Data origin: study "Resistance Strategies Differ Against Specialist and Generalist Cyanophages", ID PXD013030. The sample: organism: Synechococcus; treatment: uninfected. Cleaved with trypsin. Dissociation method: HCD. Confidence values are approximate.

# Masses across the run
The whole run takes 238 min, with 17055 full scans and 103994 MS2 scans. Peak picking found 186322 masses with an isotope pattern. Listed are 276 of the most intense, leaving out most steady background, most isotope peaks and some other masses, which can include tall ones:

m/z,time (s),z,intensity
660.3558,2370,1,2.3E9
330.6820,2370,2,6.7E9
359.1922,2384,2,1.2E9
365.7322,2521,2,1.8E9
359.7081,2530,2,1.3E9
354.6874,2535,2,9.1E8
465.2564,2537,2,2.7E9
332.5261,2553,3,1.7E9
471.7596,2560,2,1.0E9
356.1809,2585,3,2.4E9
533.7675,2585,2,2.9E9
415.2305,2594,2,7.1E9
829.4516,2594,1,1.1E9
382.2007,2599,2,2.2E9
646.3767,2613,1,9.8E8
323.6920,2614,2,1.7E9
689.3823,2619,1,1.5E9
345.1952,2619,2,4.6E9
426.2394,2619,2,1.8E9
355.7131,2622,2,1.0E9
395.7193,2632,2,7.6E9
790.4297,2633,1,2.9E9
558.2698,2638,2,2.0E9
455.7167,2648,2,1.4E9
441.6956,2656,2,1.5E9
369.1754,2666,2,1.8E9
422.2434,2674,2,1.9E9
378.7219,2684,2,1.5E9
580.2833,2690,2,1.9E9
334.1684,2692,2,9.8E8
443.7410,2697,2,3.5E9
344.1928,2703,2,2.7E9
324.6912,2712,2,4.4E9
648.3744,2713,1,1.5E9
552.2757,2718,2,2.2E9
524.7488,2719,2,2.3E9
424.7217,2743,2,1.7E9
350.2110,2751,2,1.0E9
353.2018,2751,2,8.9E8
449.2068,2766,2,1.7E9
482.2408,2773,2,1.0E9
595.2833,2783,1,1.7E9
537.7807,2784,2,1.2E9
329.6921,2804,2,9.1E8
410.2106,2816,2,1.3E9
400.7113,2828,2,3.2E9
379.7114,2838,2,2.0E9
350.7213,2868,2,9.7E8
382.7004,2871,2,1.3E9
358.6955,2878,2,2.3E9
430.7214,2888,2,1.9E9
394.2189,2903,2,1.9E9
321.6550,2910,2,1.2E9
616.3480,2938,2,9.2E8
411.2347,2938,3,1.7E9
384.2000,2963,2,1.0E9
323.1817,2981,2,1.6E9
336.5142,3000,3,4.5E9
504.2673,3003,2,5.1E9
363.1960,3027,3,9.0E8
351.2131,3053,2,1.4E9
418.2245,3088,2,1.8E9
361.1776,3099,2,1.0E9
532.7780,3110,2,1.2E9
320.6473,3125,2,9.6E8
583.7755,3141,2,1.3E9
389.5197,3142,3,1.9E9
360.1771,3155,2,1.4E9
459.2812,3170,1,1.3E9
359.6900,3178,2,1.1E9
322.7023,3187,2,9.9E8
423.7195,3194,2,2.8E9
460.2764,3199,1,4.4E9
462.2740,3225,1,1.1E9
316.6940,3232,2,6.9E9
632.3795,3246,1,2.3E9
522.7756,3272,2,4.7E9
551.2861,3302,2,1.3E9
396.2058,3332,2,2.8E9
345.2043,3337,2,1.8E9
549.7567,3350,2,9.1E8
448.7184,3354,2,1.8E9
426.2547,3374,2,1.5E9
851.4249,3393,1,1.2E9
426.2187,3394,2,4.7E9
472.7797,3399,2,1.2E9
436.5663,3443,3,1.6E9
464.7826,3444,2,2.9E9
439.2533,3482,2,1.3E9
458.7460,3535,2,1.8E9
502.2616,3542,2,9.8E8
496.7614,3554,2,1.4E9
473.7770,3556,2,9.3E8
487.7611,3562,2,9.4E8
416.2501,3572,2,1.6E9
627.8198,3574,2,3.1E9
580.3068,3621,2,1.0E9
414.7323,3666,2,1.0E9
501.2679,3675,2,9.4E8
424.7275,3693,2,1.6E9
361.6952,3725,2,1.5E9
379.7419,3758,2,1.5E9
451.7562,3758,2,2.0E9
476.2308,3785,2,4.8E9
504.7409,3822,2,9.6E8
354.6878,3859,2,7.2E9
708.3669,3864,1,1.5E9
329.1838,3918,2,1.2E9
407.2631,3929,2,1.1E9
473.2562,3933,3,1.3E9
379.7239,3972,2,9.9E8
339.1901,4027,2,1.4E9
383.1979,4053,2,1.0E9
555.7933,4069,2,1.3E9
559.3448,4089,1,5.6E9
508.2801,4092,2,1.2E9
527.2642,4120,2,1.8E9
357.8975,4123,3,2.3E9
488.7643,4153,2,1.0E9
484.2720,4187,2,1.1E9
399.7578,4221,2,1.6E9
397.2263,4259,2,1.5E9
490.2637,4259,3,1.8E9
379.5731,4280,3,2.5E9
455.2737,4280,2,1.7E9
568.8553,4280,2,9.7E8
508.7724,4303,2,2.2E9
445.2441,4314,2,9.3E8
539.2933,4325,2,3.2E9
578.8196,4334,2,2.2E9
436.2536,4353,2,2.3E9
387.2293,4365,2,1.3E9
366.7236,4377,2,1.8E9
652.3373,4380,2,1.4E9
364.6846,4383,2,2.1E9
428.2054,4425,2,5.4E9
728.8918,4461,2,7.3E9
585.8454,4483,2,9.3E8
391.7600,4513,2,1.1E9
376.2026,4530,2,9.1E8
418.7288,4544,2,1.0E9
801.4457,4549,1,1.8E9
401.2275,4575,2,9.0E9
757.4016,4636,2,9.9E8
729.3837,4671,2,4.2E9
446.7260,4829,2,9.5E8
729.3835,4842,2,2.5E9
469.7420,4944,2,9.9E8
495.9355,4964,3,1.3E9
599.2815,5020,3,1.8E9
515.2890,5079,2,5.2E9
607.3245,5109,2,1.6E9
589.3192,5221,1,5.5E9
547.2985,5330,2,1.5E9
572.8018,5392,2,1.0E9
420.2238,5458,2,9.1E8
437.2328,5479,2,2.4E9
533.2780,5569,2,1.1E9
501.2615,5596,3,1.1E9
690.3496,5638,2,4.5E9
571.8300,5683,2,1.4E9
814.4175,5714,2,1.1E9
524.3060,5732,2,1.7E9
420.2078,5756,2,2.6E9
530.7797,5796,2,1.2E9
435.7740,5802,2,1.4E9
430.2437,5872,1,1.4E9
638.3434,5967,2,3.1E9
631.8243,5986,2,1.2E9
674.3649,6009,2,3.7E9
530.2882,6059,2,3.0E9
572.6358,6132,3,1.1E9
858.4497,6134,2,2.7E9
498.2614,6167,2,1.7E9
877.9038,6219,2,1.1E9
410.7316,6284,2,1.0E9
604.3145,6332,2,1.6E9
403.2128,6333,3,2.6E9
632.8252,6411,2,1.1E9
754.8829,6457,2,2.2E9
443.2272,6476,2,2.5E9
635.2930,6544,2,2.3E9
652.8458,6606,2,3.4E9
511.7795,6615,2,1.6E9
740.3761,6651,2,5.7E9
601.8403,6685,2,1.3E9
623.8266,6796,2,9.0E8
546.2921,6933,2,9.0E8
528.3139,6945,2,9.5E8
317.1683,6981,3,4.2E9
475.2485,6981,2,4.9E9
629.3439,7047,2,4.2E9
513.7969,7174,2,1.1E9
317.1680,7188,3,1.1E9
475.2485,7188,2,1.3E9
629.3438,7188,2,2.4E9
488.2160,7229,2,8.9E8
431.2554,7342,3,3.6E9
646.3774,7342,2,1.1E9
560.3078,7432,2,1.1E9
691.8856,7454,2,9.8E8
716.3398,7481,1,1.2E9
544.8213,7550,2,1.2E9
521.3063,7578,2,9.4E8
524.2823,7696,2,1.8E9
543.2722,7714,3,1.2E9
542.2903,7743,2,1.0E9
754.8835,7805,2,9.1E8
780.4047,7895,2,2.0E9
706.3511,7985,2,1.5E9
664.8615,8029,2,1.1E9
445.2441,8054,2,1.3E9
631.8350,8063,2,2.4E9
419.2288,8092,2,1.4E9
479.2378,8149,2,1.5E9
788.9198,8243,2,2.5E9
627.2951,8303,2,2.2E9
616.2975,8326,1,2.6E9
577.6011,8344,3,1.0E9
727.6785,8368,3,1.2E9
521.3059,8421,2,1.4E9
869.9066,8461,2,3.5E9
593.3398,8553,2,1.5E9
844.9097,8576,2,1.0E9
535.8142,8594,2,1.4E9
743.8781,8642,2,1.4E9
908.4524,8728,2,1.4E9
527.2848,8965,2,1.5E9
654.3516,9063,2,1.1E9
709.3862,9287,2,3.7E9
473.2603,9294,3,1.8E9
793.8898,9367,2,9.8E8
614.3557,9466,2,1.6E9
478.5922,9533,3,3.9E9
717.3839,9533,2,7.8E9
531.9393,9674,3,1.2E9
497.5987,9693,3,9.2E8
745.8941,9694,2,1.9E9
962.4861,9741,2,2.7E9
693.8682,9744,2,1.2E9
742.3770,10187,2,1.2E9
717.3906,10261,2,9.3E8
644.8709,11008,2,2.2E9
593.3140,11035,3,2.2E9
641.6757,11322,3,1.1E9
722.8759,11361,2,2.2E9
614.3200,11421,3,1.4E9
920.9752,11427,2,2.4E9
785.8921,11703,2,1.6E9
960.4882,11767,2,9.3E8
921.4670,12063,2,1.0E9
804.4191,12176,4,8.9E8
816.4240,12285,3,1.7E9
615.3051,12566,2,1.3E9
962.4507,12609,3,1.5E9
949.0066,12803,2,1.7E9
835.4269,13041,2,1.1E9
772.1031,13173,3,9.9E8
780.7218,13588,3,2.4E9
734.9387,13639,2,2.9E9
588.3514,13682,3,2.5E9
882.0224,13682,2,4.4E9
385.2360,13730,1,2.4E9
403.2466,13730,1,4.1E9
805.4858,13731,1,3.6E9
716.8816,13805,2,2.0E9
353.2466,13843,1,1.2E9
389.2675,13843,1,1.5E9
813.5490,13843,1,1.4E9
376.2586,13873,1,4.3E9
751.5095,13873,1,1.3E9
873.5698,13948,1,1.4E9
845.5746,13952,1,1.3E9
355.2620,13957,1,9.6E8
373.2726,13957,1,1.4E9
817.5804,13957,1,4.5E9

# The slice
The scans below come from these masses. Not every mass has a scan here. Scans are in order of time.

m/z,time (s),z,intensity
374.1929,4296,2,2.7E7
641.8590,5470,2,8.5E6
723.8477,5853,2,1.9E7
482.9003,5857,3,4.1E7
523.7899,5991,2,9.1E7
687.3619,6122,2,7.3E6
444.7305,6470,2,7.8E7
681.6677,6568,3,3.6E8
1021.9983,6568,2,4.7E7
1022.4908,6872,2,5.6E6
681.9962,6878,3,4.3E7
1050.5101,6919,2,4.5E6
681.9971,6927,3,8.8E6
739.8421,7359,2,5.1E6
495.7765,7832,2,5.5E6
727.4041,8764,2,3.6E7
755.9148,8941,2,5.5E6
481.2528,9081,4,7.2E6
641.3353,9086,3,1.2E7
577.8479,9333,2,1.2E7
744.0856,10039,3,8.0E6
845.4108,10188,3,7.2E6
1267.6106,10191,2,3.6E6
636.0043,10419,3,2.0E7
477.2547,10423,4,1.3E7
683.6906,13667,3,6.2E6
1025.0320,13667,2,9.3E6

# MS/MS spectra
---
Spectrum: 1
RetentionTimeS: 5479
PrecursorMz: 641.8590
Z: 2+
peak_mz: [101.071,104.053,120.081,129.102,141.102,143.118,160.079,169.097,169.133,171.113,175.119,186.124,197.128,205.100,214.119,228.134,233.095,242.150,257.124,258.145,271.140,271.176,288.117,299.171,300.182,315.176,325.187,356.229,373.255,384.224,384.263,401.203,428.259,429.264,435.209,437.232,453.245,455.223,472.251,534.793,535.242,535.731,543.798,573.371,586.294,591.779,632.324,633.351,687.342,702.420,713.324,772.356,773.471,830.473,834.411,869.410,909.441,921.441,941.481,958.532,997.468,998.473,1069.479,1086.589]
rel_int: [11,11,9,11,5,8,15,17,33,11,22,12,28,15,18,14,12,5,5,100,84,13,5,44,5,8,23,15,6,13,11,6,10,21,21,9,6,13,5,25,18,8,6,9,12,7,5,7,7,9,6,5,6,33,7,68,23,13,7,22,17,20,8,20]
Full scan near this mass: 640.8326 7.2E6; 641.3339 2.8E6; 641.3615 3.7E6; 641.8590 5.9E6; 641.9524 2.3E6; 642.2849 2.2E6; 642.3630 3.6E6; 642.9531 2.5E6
Match: PVQQGAESIVVR (very strong, 99%)
Assigned peaks: immonium Q = 101.071, a2 = 169.133, y1 = 175.119, b2 = 197.128, internal QGA = 257.124, internal AES = 288.117, b3 = 325.187, y3-NH3 = 356.229, y3 = 373.255, internal AESI = 401.203, b4 = 453.245, y10-H2O++ = 534.793, y10++ = 543.798, y5 = 573.371, parent-NH3++ = 633.351, y6 = 702.420, y8 = 830.473, y9 = 958.532, y10 = 1086.589

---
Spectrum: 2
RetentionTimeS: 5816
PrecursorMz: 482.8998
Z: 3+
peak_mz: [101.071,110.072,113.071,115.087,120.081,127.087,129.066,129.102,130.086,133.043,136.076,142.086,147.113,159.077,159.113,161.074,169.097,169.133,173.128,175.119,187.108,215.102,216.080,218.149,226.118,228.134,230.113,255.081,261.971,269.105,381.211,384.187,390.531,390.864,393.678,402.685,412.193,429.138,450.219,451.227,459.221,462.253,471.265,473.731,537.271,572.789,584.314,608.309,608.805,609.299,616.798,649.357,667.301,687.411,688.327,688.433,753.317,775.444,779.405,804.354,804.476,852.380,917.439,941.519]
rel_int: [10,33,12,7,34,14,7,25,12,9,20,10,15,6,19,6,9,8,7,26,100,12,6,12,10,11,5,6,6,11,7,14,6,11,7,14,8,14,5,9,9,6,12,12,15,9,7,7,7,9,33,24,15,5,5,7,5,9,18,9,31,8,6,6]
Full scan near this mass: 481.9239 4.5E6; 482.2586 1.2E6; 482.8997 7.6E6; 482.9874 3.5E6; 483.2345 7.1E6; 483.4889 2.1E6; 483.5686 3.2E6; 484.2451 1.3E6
Match: DVC[Carbamidomethyl]MHPVQVYAK (very strong, 99%)
Assigned peaks: immonium Q = 101.071, immonium H = 110.072, y1-H2O = 129.102, y1-NH3 = 130.086, immonium C(cam) = 133.043, immonium Y = 136.076, y1 = 147.113, a2 = 187.108, b2 = 215.102, y2 = 218.149, y3 = 381.211, internal C[Carbamidomethyl]MH = 429.138, y8++ = 471.265, y10++ = 616.798, y8 = 941.519

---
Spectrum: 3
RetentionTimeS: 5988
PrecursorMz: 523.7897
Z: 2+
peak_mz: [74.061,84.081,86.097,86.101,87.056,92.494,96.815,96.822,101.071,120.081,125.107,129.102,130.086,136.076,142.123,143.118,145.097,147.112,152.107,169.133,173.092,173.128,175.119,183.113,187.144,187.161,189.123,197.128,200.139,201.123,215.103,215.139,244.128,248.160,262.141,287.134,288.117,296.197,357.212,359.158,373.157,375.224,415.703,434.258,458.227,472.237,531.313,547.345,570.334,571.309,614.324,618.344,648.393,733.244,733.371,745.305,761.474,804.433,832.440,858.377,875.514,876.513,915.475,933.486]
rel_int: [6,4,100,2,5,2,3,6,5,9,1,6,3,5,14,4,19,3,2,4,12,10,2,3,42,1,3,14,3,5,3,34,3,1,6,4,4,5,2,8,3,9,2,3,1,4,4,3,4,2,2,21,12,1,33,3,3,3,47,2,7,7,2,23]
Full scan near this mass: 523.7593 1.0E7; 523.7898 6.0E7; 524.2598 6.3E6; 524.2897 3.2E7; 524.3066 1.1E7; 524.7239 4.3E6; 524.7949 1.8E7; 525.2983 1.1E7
Match: ITVDSGVLDK (very strong, 99%)
Assigned peaks: immonium T = 74.061, immonium K-NH3 = 84.081, immonium L/I = 86.097, y1-H2O = 129.102, y1-NH3 = 130.086, y1 = 147.112, internal TV-CO = 173.128, internal TV-H2O = 183.113, a2 = 187.144, b2-H2O = 197.128, internal TV = 201.123, internal VD = 215.103, b2 = 215.139, y2-H2O = 244.128, y2 = 262.141, b3-H2O = 296.197, y3-H2O = 357.212, internal VDSG = 359.158, y3 = 375.224, y5 = 531.313, y6 = 618.344, y7 = 733.371, y8 = 832.440, y9-H2O = 915.475, y9 = 933.486
Probably mixed in: TANITLSVTK [z=2] - b2 = 173.092, y2 = 248.160, b3 = 287.134, y4 = 434.258, y5 = 547.345, y6 = 648.393, y7 = 761.474, y8 = 875.514

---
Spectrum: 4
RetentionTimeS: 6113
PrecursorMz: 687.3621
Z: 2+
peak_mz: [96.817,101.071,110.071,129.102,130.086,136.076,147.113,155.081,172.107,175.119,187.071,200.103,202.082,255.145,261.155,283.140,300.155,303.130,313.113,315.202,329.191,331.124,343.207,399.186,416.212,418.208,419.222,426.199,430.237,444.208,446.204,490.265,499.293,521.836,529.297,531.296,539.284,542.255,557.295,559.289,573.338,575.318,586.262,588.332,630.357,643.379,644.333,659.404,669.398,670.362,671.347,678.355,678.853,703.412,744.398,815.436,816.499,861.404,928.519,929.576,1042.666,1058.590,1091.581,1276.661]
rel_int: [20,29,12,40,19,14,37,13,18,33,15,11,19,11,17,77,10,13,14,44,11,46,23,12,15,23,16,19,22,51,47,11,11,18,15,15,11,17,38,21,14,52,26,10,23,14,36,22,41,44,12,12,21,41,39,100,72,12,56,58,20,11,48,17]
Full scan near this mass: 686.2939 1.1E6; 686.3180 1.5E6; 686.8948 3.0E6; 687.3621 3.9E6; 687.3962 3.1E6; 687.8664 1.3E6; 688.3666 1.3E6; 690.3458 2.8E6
Match: PGQYIANSLSPAR (very strong, 99%)
Assigned peaks: immonium Q = 101.071, immonium Y = 136.076, b2 = 155.081, y1 = 175.119, a3 = 255.145, b3 = 283.140, y3 = 343.207, a4 = 418.208, y4 = 430.237, b4 = 446.204, a5 = 531.296, b5-NH3 = 542.255, b5 = 559.289, y6 = 630.357, parent-H2O++ = 678.355, parent-NH3++ = 678.853, y7 = 744.398, y8 = 815.436, y9 = 928.519, y10 = 1091.581, y12 = 1276.661

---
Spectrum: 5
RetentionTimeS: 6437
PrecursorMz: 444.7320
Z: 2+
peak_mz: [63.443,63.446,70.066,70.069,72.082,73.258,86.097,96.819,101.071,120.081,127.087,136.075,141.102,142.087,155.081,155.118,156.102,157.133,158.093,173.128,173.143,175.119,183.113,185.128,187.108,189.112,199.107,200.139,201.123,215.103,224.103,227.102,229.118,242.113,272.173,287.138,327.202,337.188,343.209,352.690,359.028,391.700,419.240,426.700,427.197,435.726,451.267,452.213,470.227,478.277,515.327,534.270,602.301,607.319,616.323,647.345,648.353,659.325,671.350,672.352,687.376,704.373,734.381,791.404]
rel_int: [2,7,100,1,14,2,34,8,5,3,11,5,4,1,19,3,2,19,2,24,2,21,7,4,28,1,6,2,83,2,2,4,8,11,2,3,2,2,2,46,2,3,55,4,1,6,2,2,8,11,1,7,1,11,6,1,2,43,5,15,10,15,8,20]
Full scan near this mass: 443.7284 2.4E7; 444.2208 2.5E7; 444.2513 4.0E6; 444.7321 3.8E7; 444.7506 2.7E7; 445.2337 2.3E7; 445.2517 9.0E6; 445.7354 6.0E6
Match: PGSIDPFR (very strong, 99%)
Assigned peaks: immonium P = 70.066, immonium L/I = 86.097, immonium F = 120.081, a2 = 127.087, b2 = 155.081, y1-NH3 = 158.093, internal SI-CO = 173.128, y1 = 175.119, internal SI-H2O = 183.113, internal SI = 201.123, b3-H2O = 224.103, internal ID = 229.118, b3 = 242.113, b4-H2O = 337.188, y3 = 419.240, parent-H2O++ = 435.726, b5-H2O = 452.213, b5 = 470.227, y4 = 534.270, y5 = 647.345, y6 = 734.381, y7 = 791.404

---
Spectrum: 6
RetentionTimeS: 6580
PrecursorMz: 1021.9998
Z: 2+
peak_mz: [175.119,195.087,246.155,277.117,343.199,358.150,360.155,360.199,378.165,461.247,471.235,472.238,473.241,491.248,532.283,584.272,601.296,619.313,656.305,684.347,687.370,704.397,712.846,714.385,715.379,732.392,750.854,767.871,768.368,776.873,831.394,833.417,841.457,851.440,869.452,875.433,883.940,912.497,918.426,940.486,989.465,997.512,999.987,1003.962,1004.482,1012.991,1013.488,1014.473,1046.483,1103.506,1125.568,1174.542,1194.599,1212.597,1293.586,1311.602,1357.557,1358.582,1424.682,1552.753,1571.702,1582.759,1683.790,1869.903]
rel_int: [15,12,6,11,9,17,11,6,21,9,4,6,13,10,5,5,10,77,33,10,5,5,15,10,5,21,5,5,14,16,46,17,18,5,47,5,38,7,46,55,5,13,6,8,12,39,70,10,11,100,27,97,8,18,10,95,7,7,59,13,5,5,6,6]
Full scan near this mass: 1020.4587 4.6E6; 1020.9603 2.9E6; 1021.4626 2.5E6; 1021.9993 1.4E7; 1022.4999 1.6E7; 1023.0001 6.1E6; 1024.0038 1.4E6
Match: FETLQLHAGQSPDSATNAR (very strong, 99%)
Assigned peaks: y1 = 175.119, y2 = 246.155, b2 = 277.117, internal TLQ = 343.199, b3-H2O = 360.155, y3 = 360.199, b3 = 378.165, y4 = 461.247, internal ETLQ = 472.238, b4-H2O = 473.241, b4 = 491.248, y5 = 532.283, b5-H2O = 601.296, b5 = 619.313, y13++ = 656.305, a6 = 704.397, b13++ = 712.846, b6-H2O = 714.385, b6 = 732.392, y15-H2O++ = 767.871, y15-NH3++ = 768.368, y15++ = 776.873, y8 = 831.394, y16++ = 833.417, a7 = 841.457, b7-H2O = 851.440, b7 = 869.452, y17-NH3++ = 875.433, y17++ = 883.940, a8 = 912.497, y9 = 918.426, b8 = 940.486, b9 = 997.512, parent-H2O++ = 1012.991, parent-NH3++ = 1013.488, y10 = 1046.483, y11 = 1103.506, b10 = 1125.568, y12 = 1174.542, b11-H2O = 1194.599, b11 = 1212.597, y13-H2O = 1293.586, y13 = 1311.602, b13 = 1424.682, y15 = 1552.753, b15 = 1582.759, b16 = 1683.790

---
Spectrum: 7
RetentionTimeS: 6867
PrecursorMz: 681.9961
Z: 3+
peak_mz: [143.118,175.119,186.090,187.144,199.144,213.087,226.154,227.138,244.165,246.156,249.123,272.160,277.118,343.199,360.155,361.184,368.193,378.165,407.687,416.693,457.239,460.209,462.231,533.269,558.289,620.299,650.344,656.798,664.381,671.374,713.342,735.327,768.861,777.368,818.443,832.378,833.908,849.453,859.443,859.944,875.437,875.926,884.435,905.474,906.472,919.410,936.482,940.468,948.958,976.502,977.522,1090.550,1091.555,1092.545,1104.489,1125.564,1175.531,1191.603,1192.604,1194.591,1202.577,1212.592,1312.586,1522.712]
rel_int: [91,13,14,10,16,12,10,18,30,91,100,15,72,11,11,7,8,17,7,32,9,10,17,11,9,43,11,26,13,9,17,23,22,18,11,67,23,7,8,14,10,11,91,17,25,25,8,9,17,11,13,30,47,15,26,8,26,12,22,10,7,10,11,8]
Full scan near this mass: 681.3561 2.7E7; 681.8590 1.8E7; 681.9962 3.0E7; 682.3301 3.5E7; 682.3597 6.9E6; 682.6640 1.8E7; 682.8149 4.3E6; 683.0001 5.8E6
Relative to scan 6, the neutral mass is about 0.98 Da heavier. The peaks in common include that scan's b2, b3, b10, b11, y1 and y2. Shifted by that mass: that scan's y3 to 361.184, y4 to 462.231, y5 to 533.269, y8 to 832.378, y9 to 919.410.
Match: FETLQLHAGQSPDSATN[Deamidated]AR (very strong, 99%)
Assigned peaks: y1 = 175.119, internal PD = 213.087, y2 = 246.156, a2 = 249.123, b2 = 277.118, internal TLQ = 343.199, b3-H2O = 360.155, y3 = 361.184, b3 = 378.165, y8-H2O++ = 407.687, y8++ = 416.693, y9++ = 460.209, y4 = 462.231, y5 = 533.269, y6 = 620.299, y13++ = 656.798, y14++ = 713.342, y7 = 735.327, y15-NH3++ = 768.861, y15++ = 777.368, y8 = 832.378, y16++ = 833.908, y17-H2O++ = 875.437, y17-NH3++ = 875.926, y17++ = 884.435, y9 = 919.410, y18++ = 948.958, y11 = 1104.489, b10 = 1125.564, y12 = 1175.531, b11-H2O = 1194.591, b11 = 1212.592, y13 = 1312.586

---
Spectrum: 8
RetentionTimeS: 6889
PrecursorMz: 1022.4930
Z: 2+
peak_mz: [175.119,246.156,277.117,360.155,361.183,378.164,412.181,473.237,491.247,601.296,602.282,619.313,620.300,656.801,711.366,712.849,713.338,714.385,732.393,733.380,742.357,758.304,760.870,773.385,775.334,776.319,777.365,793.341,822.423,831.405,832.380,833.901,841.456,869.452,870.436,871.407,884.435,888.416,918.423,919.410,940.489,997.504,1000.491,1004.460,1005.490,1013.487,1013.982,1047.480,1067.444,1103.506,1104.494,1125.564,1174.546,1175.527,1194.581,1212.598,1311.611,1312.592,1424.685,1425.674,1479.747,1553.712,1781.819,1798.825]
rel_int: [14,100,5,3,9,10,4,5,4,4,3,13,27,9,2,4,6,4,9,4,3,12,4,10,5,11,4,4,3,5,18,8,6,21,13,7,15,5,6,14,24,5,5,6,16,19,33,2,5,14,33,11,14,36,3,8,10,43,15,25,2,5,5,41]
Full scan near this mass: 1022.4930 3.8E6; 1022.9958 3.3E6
The same neutral mass as scan 7, in a different charge state and at about the same time. The peaks in common include that scan's y11, y12, y13, y13++, y14++, y15++, y16++ and y17++.
Match: FETLQLHAGQSPDSATN[Deamidated]AR (very strong, 99%)
Assigned peaks: y1 = 175.119, y2 = 246.156, b2 = 277.117, b3-H2O = 360.155, y3 = 361.183, b3 = 378.164, b4-H2O = 473.237, b4 = 491.247, b5-H2O = 601.296, b5-NH3 = 602.282, b5 = 619.313, y6 = 620.300, y13++ = 656.801, b13++ = 712.849, y14++ = 713.338, b6-H2O = 714.385, b6 = 732.393, y15++ = 777.365, y8 = 832.380, y16++ = 833.901, a7 = 841.456, b7 = 869.452, y17++ = 884.435, y9 = 919.410, b8 = 940.489, b9 = 997.504, parent-H2O++ = 1013.487, parent-NH3++ = 1013.982, y10 = 1047.480, y11 = 1104.494, b10 = 1125.564, y12 = 1175.527, b11-H2O = 1194.581, b11 = 1212.598, y13 = 1312.592, b13 = 1424.685, y14 = 1425.674, y15 = 1553.712, b17-NH3 = 1781.819, b17 = 1798.825

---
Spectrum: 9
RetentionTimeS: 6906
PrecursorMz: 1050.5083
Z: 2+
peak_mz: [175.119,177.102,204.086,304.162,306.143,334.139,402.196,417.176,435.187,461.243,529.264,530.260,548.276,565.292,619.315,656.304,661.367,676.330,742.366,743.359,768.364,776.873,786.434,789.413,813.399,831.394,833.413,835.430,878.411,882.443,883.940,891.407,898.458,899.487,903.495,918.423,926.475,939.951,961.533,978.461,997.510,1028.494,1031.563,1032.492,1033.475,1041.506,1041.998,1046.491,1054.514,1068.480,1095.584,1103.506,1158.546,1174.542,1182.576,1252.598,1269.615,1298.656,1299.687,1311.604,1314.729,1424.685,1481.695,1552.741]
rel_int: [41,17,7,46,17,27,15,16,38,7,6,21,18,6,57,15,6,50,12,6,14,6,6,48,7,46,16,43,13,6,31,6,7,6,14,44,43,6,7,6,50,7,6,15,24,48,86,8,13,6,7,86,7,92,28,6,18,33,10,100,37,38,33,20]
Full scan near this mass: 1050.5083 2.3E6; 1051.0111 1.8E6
Compared with scan 6, this peptide measures about 57.02 Da heavier. Recurring here: that scan's y11, y12, y13, y13++, y15, y15++, y16++ and y17++. Shifted by that mass: scan 6's b2 to 334.139, b3 to 435.187, b4 to 548.276, b5 to 676.330, b6 to 789.413.
Match: [Carbamidomethyl]-FETLQLHAGQSPDSATNAR (weak, 60%); alternatively FE[Carbamidomethyl]TLQLHAGQSPDSATNAR (very weak, 15%)
Localization is not certain.
Assigned peaks for the first candidate: y1 = 175.119, a1 = 177.102, a2 = 306.143, b2 = 334.139, b3-H2O = 417.176, b3 = 435.187, y4 = 461.243, b4-H2O = 530.260, b4 = 548.276, y6 = 619.315, y13++ = 656.304, b5 = 676.330, y15-NH3++ = 768.364, y15++ = 776.873, b6 = 789.413, y8 = 831.394, y16++ = 833.413, y17++ = 883.940, y9 = 918.423, b7 = 926.475, y18-NH3++ = 939.951, b8 = 997.510, parent-H2O++ = 1041.506, parent-NH3++ = 1041.998, y10 = 1046.491, y11 = 1103.506, y12 = 1174.542, b10 = 1182.576, b11-NH3 = 1252.598, b11 = 1269.615, y13 = 1311.604, y14 = 1424.685, b13 = 1481.695, y15 = 1552.741

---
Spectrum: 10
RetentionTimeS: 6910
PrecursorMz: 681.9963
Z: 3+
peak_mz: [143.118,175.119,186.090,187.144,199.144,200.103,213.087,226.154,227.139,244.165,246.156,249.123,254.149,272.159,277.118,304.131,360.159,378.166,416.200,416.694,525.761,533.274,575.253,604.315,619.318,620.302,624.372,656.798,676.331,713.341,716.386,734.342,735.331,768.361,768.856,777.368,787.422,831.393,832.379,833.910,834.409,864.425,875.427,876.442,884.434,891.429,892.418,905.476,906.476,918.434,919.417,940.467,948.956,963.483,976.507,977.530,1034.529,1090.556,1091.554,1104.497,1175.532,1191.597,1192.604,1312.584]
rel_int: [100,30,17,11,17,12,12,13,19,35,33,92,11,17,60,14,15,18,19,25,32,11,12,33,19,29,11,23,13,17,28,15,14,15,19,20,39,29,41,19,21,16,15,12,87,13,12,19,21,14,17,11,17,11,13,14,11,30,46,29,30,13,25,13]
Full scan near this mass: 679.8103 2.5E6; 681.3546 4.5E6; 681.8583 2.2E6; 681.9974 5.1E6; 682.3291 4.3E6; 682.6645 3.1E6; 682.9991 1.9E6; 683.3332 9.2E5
The same precursor as scan 7. Shared peaks include that scan's y12, y13, y13++, y14++, y15++, y16++, y17++ and y18++.
Match: FETLQLHAGQSPDSATN[Deamidated]AR (very strong, 98%)
Assigned peaks: y1 = 175.119, internal PD = 213.087, y2 = 246.156, a2 = 249.123, b2 = 277.118, b3-H2O = 360.159, b3 = 378.166, y8++ = 416.694, y5 = 533.274, y6 = 620.302, y13++ = 656.798, y14++ = 713.341, y7 = 735.331, y15-H2O++ = 768.361, y15-NH3++ = 768.856, y15++ = 777.368, y8 = 832.379, y16++ = 833.910, y16++ 13C = 834.409, y17-H2O++ = 875.427, y17++ = 884.434, y9 = 919.417, y18++ = 948.956, y11 = 1104.497, y12 = 1175.532, y13 = 1312.584

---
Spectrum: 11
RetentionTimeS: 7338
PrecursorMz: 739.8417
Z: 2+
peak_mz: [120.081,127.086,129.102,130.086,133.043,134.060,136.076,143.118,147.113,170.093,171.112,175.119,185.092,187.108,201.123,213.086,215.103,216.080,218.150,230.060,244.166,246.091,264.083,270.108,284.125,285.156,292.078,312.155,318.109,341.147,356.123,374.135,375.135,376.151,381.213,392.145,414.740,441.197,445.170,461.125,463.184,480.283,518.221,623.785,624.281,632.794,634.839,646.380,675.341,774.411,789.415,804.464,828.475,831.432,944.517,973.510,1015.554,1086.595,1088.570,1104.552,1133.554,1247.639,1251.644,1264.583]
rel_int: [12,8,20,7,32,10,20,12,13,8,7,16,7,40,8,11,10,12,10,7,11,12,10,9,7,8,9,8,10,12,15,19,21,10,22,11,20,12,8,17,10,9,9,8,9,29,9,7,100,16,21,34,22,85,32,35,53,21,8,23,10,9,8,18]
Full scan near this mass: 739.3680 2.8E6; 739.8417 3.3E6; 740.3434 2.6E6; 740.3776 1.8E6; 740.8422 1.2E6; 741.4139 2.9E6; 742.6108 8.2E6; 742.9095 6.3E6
Against scan 2, this peptide measures about 31.99 Da heavier. The peaks in common include scan 2's b2, y1, y2 and y3. Shifted by that mass, divided by the ion's charge: scan 2's y10++ to 632.794.
Match: DVC[Carbamidomethyl]M[Oxidation]H[Oxidation]PVQVYAK (weak, 60%); alternatively DVC[Carbamidomethyl]MH[Oxidation]P[Oxidation]VQVYAK (very weak, 15%)
Localization is not certain.
Assigned peaks for the first candidate: y1-H2O = 129.102, y1-NH3 = 130.086, immonium C(cam) = 133.043, immonium Y = 136.076, y1 = 147.113, a2 = 187.108, y2-NH3 = 201.123, b2 = 215.103, y2 = 218.150, b3 = 375.135, y3 = 381.213, internal C[Carbamidomethyl]M[Oxidation]H[Oxidation] = 461.125, y4 = 480.283, y10-NH3++ = 624.281, y10++ = 632.794, y7 = 804.464, y9 = 1104.552, y10 = 1264.583

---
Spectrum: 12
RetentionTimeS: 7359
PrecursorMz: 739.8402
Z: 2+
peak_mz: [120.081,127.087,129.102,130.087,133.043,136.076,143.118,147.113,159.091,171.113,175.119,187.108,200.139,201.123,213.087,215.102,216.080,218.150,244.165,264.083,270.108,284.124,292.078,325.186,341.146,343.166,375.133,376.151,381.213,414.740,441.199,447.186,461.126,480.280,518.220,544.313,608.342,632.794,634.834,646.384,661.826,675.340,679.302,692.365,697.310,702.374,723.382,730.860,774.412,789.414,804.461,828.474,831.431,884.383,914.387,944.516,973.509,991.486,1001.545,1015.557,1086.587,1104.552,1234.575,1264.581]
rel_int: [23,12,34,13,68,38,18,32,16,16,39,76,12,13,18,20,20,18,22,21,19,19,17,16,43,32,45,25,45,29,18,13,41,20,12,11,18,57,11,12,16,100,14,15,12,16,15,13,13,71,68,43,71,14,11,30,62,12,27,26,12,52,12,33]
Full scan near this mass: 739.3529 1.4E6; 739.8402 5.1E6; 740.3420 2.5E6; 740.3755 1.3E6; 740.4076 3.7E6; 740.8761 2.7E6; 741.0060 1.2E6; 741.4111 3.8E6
Relative to scan 2, this peptide measures about 31.99 Da heavier. Shared peaks include scan 2's b2, y1, y2 and y3. Moved by the same mass, divided by the ion's charge: that scan's y10++ to 632.794.
Match: DVC[Carbamidomethyl]M[Oxidation]H[Oxidation]PVQVYAK (moderate, 65%); alternatively DVC[Carbamidomethyl]MH[Oxidation]P[Oxidation]VQVYAK (very weak, 10%)
Localization is not certain.
Assigned peaks for the first candidate: y1-H2O = 129.102, y1-NH3 = 130.087, immonium C(cam) = 133.043, immonium Y = 136.076, y1 = 147.113, a2 = 187.108, y2-H2O = 200.139, y2-NH3 = 201.123, b2 = 215.102, y2 = 218.150, internal PVQ = 325.186, b3 = 375.133, y3 = 381.213, internal C[Carbamidomethyl]M[Oxidation]H[Oxidation] = 461.126, y4 = 480.280, y5 = 608.342, y10++ = 632.794, y7 = 804.461, y9 = 1104.552, y10 = 1264.581

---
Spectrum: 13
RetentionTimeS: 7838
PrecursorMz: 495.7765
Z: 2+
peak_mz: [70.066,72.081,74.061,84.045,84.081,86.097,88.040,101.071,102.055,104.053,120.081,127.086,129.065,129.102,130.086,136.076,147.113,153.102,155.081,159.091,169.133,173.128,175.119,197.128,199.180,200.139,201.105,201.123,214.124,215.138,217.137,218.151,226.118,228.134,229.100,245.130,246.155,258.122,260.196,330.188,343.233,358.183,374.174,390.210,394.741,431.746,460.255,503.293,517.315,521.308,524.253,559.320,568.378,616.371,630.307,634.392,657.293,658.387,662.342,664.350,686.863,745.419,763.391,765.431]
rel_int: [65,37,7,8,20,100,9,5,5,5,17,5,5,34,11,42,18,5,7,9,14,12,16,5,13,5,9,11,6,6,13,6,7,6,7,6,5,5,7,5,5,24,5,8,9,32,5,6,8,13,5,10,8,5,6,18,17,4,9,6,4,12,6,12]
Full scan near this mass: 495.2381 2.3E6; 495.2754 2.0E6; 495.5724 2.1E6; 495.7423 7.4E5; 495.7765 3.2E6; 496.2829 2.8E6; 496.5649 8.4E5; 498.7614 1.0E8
Match: AGPMIFGVAK (very strong, 99%)
Assigned peaks: immonium P = 70.066, immonium V = 72.081, immonium K-NH3 = 84.081, immonium L/I = 86.097, a2 = 101.071, immonium M = 104.053, immonium F = 120.081, internal GP-CO = 127.086, b2 = 129.065, y1-H2O = 129.102, y1-NH3 = 130.086, y1 = 147.113, internal GP = 155.081, y2-H2O = 200.139, internal PM-CO = 201.105, y2-NH3 = 201.123, internal MI-CO = 217.137, y2 = 218.151, b3 = 226.118, internal GVA = 228.134, internal PM = 229.100, internal MI = 245.130, y8++ = 431.746, y9++ = 460.255, y5 = 521.308, y6 = 634.392, y7 = 765.431

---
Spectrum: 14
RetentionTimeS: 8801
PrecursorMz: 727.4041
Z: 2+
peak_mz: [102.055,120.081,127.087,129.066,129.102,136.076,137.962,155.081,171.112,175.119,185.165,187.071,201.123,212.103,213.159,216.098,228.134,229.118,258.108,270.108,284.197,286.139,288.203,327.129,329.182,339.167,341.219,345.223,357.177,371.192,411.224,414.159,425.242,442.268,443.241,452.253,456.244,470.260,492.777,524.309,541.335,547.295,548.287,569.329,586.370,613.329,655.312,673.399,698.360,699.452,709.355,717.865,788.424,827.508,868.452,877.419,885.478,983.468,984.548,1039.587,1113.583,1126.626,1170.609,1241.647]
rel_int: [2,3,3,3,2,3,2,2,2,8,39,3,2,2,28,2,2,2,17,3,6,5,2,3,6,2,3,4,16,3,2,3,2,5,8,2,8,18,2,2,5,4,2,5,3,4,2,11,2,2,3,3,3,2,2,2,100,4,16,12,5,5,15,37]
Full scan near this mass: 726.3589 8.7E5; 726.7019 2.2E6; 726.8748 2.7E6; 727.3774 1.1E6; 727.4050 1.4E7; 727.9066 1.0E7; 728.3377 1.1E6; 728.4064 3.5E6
Match: IVAGEVPDSLQGLR (very strong, 99%)
Assigned peaks: immonium E = 102.055, internal AG = 129.066, internal VA = 171.112, y1 = 175.119, a2 = 185.165, internal GE = 187.071, internal SL = 201.123, b2 = 213.159, internal VAG = 228.134, internal EV = 229.118, internal AGE = 258.108, b3 = 284.197, internal GEV = 286.139, y2 = 288.203, internal SLQ = 329.182, b4 = 341.219, y3 = 345.223, internal VAGE = 357.177, a5 = 442.268, y8++ = 443.241, b5-H2O = 452.253, b5 = 470.260, y9++ = 492.777, a6 = 541.335, y10-H2O++ = 548.287, b6 = 569.329, y5 = 586.370, y6 = 673.399, y7 = 788.424, y8 = 885.478, y9 = 984.548, y10 = 1113.583, y11 = 1170.609, y12 = 1241.647

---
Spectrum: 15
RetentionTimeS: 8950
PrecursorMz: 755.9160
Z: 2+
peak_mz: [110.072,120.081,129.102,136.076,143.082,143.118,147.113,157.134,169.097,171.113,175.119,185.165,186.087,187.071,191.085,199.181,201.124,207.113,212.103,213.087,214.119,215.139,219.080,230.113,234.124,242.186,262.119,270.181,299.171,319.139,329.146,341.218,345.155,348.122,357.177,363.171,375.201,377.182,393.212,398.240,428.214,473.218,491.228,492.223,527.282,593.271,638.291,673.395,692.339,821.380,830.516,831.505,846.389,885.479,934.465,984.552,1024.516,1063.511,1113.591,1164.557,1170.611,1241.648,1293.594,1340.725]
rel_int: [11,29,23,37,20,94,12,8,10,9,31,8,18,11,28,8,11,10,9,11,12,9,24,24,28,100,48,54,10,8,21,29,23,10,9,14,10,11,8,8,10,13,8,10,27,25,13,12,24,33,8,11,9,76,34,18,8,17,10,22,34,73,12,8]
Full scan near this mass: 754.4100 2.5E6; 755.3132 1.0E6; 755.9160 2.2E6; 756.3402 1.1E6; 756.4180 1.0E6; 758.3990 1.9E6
Relative to scan 14, this peptide measures about 57.02 Da heavier. Shared peaks include scan 14's y1, y6, y8, y9, y10, y11 and y12. Moved by the same mass: scan 14's b2 to 270.181, b3 to 341.218, b4 to 398.240, b5 to 527.282.
Match: [Carbamidomethyl]-IVAGEVPDSLQGLR (strong, 85%)
Assigned peaks: a1 = 143.118, b1 = 171.113, y1 = 175.119, internal QG = 186.087, internal GE = 187.071, internal SL = 201.124, internal PD = 213.087, a2 = 242.186, b2 = 270.181, internal LQG = 299.171, b3 = 341.218, internal VAGE = 357.177, b4 = 398.240, b5 = 527.282, y6 = 673.395, y8 = 885.479, y9 = 984.552, y10 = 1113.591, y11 = 1170.611, y12 = 1241.648, y13 = 1340.725

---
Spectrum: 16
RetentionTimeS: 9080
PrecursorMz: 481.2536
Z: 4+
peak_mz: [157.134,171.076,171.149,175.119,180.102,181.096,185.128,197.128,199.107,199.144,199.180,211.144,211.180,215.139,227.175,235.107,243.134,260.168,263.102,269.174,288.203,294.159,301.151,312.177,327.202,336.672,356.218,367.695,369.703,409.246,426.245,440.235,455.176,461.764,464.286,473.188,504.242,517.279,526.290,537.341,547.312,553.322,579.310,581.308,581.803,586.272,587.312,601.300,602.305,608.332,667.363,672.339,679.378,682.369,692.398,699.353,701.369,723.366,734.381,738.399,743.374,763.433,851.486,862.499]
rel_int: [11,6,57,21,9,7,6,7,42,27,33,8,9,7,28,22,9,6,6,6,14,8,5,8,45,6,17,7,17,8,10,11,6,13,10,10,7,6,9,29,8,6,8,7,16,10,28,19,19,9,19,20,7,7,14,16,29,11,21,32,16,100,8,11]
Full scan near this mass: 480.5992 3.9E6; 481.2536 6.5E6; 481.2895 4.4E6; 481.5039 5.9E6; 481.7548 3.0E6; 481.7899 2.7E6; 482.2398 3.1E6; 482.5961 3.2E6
Match: KPLM[Oxidation]DAAQEAIANLQHR (very strong, 99%)
Assigned peaks: y1 = 175.119, b5++ = 301.151, y2 = 312.177, b6++ = 336.672, y6++ = 369.703, y7++ = 426.245, y3 = 440.235, y8++ = 461.764, y9-H2O++ = 517.279, y9++ = 526.290, y4 = 553.322, y10-H2O++ = 581.308, y10-NH3++ = 581.803, b5 = 601.300, y5 = 667.363, b6 = 672.339, b7-CH4SO = 679.378, y6 = 738.399, b7 = 743.374, y7 = 851.486
Probably mixed in: VVAIDFGIK [z=2] - b2 = 199.144, y4 = 464.286, y5 = 579.310, y6 = 692.398, y7 = 763.433, y8 = 862.499

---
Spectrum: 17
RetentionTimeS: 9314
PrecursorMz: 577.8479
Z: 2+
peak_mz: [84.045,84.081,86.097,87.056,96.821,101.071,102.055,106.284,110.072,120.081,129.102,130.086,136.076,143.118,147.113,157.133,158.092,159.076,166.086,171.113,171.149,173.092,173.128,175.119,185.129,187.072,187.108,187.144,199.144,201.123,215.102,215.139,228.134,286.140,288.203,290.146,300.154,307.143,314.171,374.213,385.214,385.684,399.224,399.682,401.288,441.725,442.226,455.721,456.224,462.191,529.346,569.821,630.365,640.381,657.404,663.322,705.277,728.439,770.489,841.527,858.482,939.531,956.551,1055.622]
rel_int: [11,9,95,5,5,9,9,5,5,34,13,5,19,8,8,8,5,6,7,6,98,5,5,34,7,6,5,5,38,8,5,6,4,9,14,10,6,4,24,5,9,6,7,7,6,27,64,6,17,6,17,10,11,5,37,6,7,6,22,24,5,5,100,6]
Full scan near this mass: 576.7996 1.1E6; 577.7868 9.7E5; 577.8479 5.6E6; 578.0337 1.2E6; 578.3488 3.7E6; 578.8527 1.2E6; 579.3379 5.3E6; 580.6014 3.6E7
Match: VVDALQQIIR (very strong, 99%)
Assigned peaks: immonium Q-NH3 = 84.045, immonium L/I = 86.097, immonium Q = 101.071, internal AL-CO = 157.133, y1-NH3 = 158.092, internal DA-CO = 159.076, a2 = 171.149, y1 = 175.119, internal AL = 185.129, internal DA = 187.072, internal VD-CO = 187.108, b2 = 199.144, internal VD = 215.102, internal VDA = 286.140, y2 = 288.203, internal DAL = 300.154, b3 = 314.171, internal VDAL = 399.224, y3 = 401.288, y4 = 529.346, y5-NH3 = 640.381, y5 = 657.404, y6 = 770.489, y7 = 841.527, y8-NH3 = 939.531, y8 = 956.551, y9 = 1055.622

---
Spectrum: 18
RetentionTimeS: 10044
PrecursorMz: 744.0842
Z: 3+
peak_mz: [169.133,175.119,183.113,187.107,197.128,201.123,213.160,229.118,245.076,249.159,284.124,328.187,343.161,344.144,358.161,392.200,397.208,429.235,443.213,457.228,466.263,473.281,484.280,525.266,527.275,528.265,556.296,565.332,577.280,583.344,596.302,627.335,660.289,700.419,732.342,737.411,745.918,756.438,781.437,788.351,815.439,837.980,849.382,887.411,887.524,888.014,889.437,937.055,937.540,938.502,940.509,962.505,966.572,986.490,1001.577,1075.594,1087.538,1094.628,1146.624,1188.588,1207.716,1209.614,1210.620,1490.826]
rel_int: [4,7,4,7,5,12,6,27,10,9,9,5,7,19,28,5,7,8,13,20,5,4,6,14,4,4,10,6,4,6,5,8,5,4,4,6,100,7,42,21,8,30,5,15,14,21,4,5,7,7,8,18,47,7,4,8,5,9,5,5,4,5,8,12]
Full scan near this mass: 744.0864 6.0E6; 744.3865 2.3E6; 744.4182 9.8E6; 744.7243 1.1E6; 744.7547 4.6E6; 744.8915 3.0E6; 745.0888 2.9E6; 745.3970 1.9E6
Match: IDEVVLAPGELQPLGAERPVK (very strong, 99%)
Assigned peaks: internal PV-CO = 169.133, internal PV = 197.128, a2 = 201.123, internal VL = 213.160, b2 = 229.118, internal DE = 245.076, internal PGE = 284.124, internal EVV = 328.187, internal DEV = 344.144, b3 = 358.161, internal PGEL = 397.208, a4 = 429.235, internal DEVV = 443.213, b4 = 457.228, internal PGELQ = 525.266, b5 = 556.296, y14-NH3++ = 737.411, y14++ = 745.918, y7 = 756.438, y15++ = 781.437, y16++ = 837.980, y17++ = 887.524, y18++ = 937.055, y9 = 966.572, y19++ = 1001.577, y10 = 1094.628, y11 = 1207.716, y14 = 1490.826

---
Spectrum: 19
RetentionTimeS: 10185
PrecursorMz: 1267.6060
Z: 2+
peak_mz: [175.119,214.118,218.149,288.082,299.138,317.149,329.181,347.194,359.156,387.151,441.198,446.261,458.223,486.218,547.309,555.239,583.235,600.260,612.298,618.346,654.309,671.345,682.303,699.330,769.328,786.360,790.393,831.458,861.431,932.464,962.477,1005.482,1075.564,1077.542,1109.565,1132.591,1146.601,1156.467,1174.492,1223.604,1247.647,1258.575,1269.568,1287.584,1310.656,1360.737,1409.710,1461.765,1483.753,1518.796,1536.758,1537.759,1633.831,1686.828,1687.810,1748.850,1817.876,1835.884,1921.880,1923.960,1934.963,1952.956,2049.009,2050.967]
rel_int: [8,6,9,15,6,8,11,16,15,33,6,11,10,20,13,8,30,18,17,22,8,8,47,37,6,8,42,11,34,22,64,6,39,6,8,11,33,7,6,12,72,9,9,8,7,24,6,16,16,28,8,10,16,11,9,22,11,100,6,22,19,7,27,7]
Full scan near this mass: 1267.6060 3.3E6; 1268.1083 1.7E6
Match: GDDVVNVSDDGTITALTAGDATVEAK (very strong, 99%)
Assigned peaks: internal VN = 214.118, y2 = 218.149, b3 = 288.082, y3-H2O = 329.181, y3 = 347.194, a4 = 359.156, b4 = 387.151, y4 = 446.261, a5 = 458.223, b5 = 486.218, y5 = 547.309, b6-NH3 = 583.235, b6 = 600.260, y6 = 618.346, b7-NH3 = 682.303, b7 = 699.330, b8-NH3 = 769.328, b8 = 786.360, y8 = 790.393, y9 = 861.431, y10 = 962.477, y11 = 1075.564, y12 = 1146.601, b12-H2O = 1156.467, b12 = 1174.492, y13 = 1247.647, b13-H2O = 1269.568, b13 = 1287.584, y14 = 1360.737, y15 = 1461.765, y16 = 1518.796, y17 = 1633.831, y18 = 1748.850, y19-H2O = 1817.876, y19 = 1835.884, y20 = 1934.963, y21 = 2049.009

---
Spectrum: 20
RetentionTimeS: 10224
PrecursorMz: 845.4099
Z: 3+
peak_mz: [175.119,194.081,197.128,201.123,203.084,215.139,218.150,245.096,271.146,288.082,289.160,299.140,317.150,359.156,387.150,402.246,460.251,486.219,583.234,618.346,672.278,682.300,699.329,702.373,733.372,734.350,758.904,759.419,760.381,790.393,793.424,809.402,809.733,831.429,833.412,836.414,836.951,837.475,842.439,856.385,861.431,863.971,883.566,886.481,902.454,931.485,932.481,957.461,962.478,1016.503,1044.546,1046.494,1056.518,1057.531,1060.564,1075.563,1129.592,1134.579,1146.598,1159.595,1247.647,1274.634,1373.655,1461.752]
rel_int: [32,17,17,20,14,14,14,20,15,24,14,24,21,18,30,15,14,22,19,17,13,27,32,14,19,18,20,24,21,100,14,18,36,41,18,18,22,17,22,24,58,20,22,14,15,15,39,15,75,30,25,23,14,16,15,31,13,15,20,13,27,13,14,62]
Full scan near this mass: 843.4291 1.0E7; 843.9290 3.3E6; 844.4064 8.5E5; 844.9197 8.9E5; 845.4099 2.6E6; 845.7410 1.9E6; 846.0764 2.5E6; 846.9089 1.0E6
Same neutral mass as scan 19, at another charge. Recurring here: scan 19's y2, y6, y8, y9, y10, y11, y12 and y13.
Match: GDDVVNVSDDGTITALTAGDATVEAK (very strong, 99%)
Assigned peaks: internal TI-H2O = 197.128, y2-NH3 = 201.123, internal TI = 215.139, y2 = 218.150, b3 = 288.082, a4 = 359.156, b4 = 387.150, b5 = 486.219, b6-NH3 = 583.234, y6 = 618.346, b7-NH3 = 682.300, b7 = 699.329, y7 = 733.372, y8 = 790.393, y9 = 861.431, y10 = 962.478, y11 = 1075.563, y12 = 1146.598, y13 = 1247.647

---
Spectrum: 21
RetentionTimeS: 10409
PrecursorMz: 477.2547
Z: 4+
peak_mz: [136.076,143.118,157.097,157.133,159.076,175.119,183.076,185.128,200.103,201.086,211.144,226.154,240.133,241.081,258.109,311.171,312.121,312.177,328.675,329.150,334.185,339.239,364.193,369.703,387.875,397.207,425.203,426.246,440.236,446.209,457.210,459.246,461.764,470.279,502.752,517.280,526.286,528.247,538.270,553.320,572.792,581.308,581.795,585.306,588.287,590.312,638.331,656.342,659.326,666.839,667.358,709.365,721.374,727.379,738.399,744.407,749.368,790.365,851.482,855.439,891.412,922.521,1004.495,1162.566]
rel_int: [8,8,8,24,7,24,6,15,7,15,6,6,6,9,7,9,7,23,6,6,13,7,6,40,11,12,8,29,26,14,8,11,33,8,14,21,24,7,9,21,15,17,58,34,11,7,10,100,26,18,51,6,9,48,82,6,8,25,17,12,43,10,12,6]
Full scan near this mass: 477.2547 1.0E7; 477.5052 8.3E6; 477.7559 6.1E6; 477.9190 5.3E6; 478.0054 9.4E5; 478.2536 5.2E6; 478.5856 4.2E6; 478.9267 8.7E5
Against scan 16, the neutral mass is about 16.00 Da lighter. Recurring here: that scan's y4, y5, y6, y6++, y7, y7++, y8++ and y9++. Shifted by that mass, divided by the ion's charge: scan 16's b5 to 585.306, b6 to 656.342, b6++ to 328.675, b7 to 727.379.
Match: KPLMDAAQEAIANLQHR (very strong, 99%)
Assigned peaks: internal AI-CO = 157.133, y1 = 175.119, internal EA-H2O = 183.076, internal AI = 185.128, internal AQ = 200.103, internal EA = 201.086, internal PL = 211.144, b2 = 226.154, internal QE = 258.109, y2 = 312.177, b6++ = 328.675, y5++ = 334.185, b3 = 339.239, b7++ = 364.193, y6++ = 369.703, y7++ = 426.246, y3 = 440.236, internal PLMD = 457.210, y8++ = 461.764, b4 = 470.279, y9-H2O++ = 517.280, y9++ = 526.286, internal PLMDA = 528.247, y4 = 553.320, y10-H2O++ = 581.308, y10-NH3++ = 581.795, b5 = 585.306, y10++ = 590.312, b6-H2O = 638.331, b6 = 656.342, y5 = 667.358, b7-H2O = 709.365, y6-NH3 = 721.374, b7 = 727.379, y6 = 738.399, y7 = 851.482, b8 = 855.439, y8 = 922.521
Probably mixed in: VGLSALTMAEHFR [z=3] - b2 = 157.097, y3 = 459.246, y4 = 588.287, y5 = 659.326, y6 = 790.365, y7 = 891.412, y8 = 1004.495, y10 = 1162.566

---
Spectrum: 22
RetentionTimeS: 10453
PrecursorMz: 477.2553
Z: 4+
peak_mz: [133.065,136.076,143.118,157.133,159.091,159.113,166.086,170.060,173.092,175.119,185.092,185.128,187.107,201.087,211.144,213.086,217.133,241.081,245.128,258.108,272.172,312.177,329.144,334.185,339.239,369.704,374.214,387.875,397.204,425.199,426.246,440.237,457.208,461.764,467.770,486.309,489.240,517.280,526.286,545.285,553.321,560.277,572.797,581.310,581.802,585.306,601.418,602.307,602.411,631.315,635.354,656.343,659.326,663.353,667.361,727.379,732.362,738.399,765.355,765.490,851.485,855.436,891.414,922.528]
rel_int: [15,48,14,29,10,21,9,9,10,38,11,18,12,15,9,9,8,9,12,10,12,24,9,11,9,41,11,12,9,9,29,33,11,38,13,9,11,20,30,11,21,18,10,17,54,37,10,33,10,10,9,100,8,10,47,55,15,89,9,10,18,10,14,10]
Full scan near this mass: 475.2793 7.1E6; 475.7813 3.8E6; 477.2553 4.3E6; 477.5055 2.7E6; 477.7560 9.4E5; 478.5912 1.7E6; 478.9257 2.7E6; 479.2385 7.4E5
The same precursor as scan 21. The peaks in common include that scan's y5++, y6, y6++, y7, y7++, y8, y8++ and y9++.
Match: KPLMDAAQEAIANLQHR (very strong, 99%)
Assigned peaks: internal AI-CO = 157.133, internal EA-CO = 173.092, y1 = 175.119, internal AI = 185.128, internal EA = 201.087, internal PL = 211.144, internal QE = 258.108, y2 = 312.177, internal AQE = 329.144, y5++ = 334.185, b3 = 339.239, y6++ = 369.704, y7++ = 426.246, y3 = 440.237, internal PLMD = 457.208, y8++ = 461.764, y9-H2O++ = 517.280, y9++ = 526.286, y4 = 553.321, y10-H2O++ = 581.310, y10-NH3++ = 581.802, b5 = 585.306, b6 = 656.343, y5 = 667.361, b7 = 727.379, y6 = 738.399, y7 = 851.485, b8 = 855.436, y8 = 922.528

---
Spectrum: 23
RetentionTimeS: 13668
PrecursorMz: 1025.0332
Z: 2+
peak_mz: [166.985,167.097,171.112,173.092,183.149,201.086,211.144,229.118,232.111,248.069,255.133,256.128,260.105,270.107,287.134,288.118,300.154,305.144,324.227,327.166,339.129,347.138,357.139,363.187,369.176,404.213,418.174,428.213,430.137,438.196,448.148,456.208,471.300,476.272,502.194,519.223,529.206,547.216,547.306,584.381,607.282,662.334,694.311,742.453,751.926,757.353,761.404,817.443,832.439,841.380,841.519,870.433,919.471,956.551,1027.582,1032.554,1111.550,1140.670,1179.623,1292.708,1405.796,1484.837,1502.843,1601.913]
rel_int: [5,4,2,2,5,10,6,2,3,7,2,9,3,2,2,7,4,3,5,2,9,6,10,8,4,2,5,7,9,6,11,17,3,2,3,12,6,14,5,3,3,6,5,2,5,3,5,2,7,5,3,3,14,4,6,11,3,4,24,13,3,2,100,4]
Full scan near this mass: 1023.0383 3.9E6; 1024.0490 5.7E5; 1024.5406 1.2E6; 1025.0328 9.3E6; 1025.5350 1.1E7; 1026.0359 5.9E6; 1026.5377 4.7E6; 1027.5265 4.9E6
Match: AESC[Carbamidomethyl]VPIIFLSAVDAISEK (very strong, 99%)
Assigned peaks: internal AV = 171.112, a2 = 173.092, internal PI-CO = 183.149, b2 = 201.086, internal PI = 211.144, internal C[Carbamidomethyl]V-CO = 232.111, internal SC[Carbamidomethyl] = 248.069, internal C[Carbamidomethyl]V = 260.105, b3-H2O = 270.107, b3 = 288.118, internal DAI = 300.154, internal PII = 324.227, internal SC[Carbamidomethyl]V = 347.138, y3 = 363.187, b4-H2O = 430.137, b4 = 448.148, y4 = 476.272, a5 = 519.223, b5-H2O = 529.206, b5 = 547.216, y5 = 547.306, internal PIIFL = 584.381, y6 = 662.334, y14++ = 751.926, b7 = 757.353, y7 = 761.404, y8 = 832.439, b8 = 870.433, y9 = 919.471, y10 = 1032.554, y11 = 1179.623, y12 = 1292.708, y13 = 1405.796, y14-H2O = 1484.837, y14 = 1502.843, y15 = 1601.913

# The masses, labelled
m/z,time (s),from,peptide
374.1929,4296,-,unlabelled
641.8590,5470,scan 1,PVQQGAESIVVR
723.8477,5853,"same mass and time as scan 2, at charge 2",DVC[Carbamidomethyl]MHPVQVYAK
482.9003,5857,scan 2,DVC[Carbamidomethyl]MHPVQVYAK
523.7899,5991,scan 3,ITVDSGVLDK
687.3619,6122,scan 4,PGQYIANSLSPAR
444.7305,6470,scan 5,PGSIDPFR
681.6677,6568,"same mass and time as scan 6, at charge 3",FETLQLHAGQSPDSATNAR
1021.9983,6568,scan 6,FETLQLHAGQSPDSATNAR
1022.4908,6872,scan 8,FETLQLHAGQSPDSATN[Deamidated]AR
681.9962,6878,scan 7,FETLQLHAGQSPDSATN[Deamidated]AR
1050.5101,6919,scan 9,[Carbamidomethyl]-FETLQLHAGQSPDSATNAR (uncertain)
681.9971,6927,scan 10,FETLQLHAGQSPDSATN[Deamidated]AR
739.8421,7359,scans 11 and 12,DVC[Carbamidomethyl]M[Oxidation]H[Oxidation]PVQVYAK (uncertain)
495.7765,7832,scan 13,AGPMIFGVAK
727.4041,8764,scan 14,IVAGEVPDSLQGLR
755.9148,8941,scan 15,[Carbamidomethyl]-IVAGEVPDSLQGLR
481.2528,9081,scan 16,KPLM[Oxidation]DAAQEAIANLQHR
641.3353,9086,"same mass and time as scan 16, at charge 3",KPLM[Oxidation]DAAQEAIANLQHR
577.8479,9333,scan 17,VVDALQQIIR
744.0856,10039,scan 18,IDEVVLAPGELQPLGAERPVK
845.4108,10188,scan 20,GDDVVNVSDDGTITALTAGDATVEAK
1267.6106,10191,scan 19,GDDVVNVSDDGTITALTAGDATVEAK
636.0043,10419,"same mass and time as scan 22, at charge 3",KPLMDAAQEAIANLQHR
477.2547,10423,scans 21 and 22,KPLMDAAQEAIANLQHR
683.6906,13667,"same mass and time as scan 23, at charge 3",AESC[Carbamidomethyl]VPIIFLSAVDAISEK
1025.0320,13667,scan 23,AESC[Carbamidomethyl]VPIIFLSAVDAISEK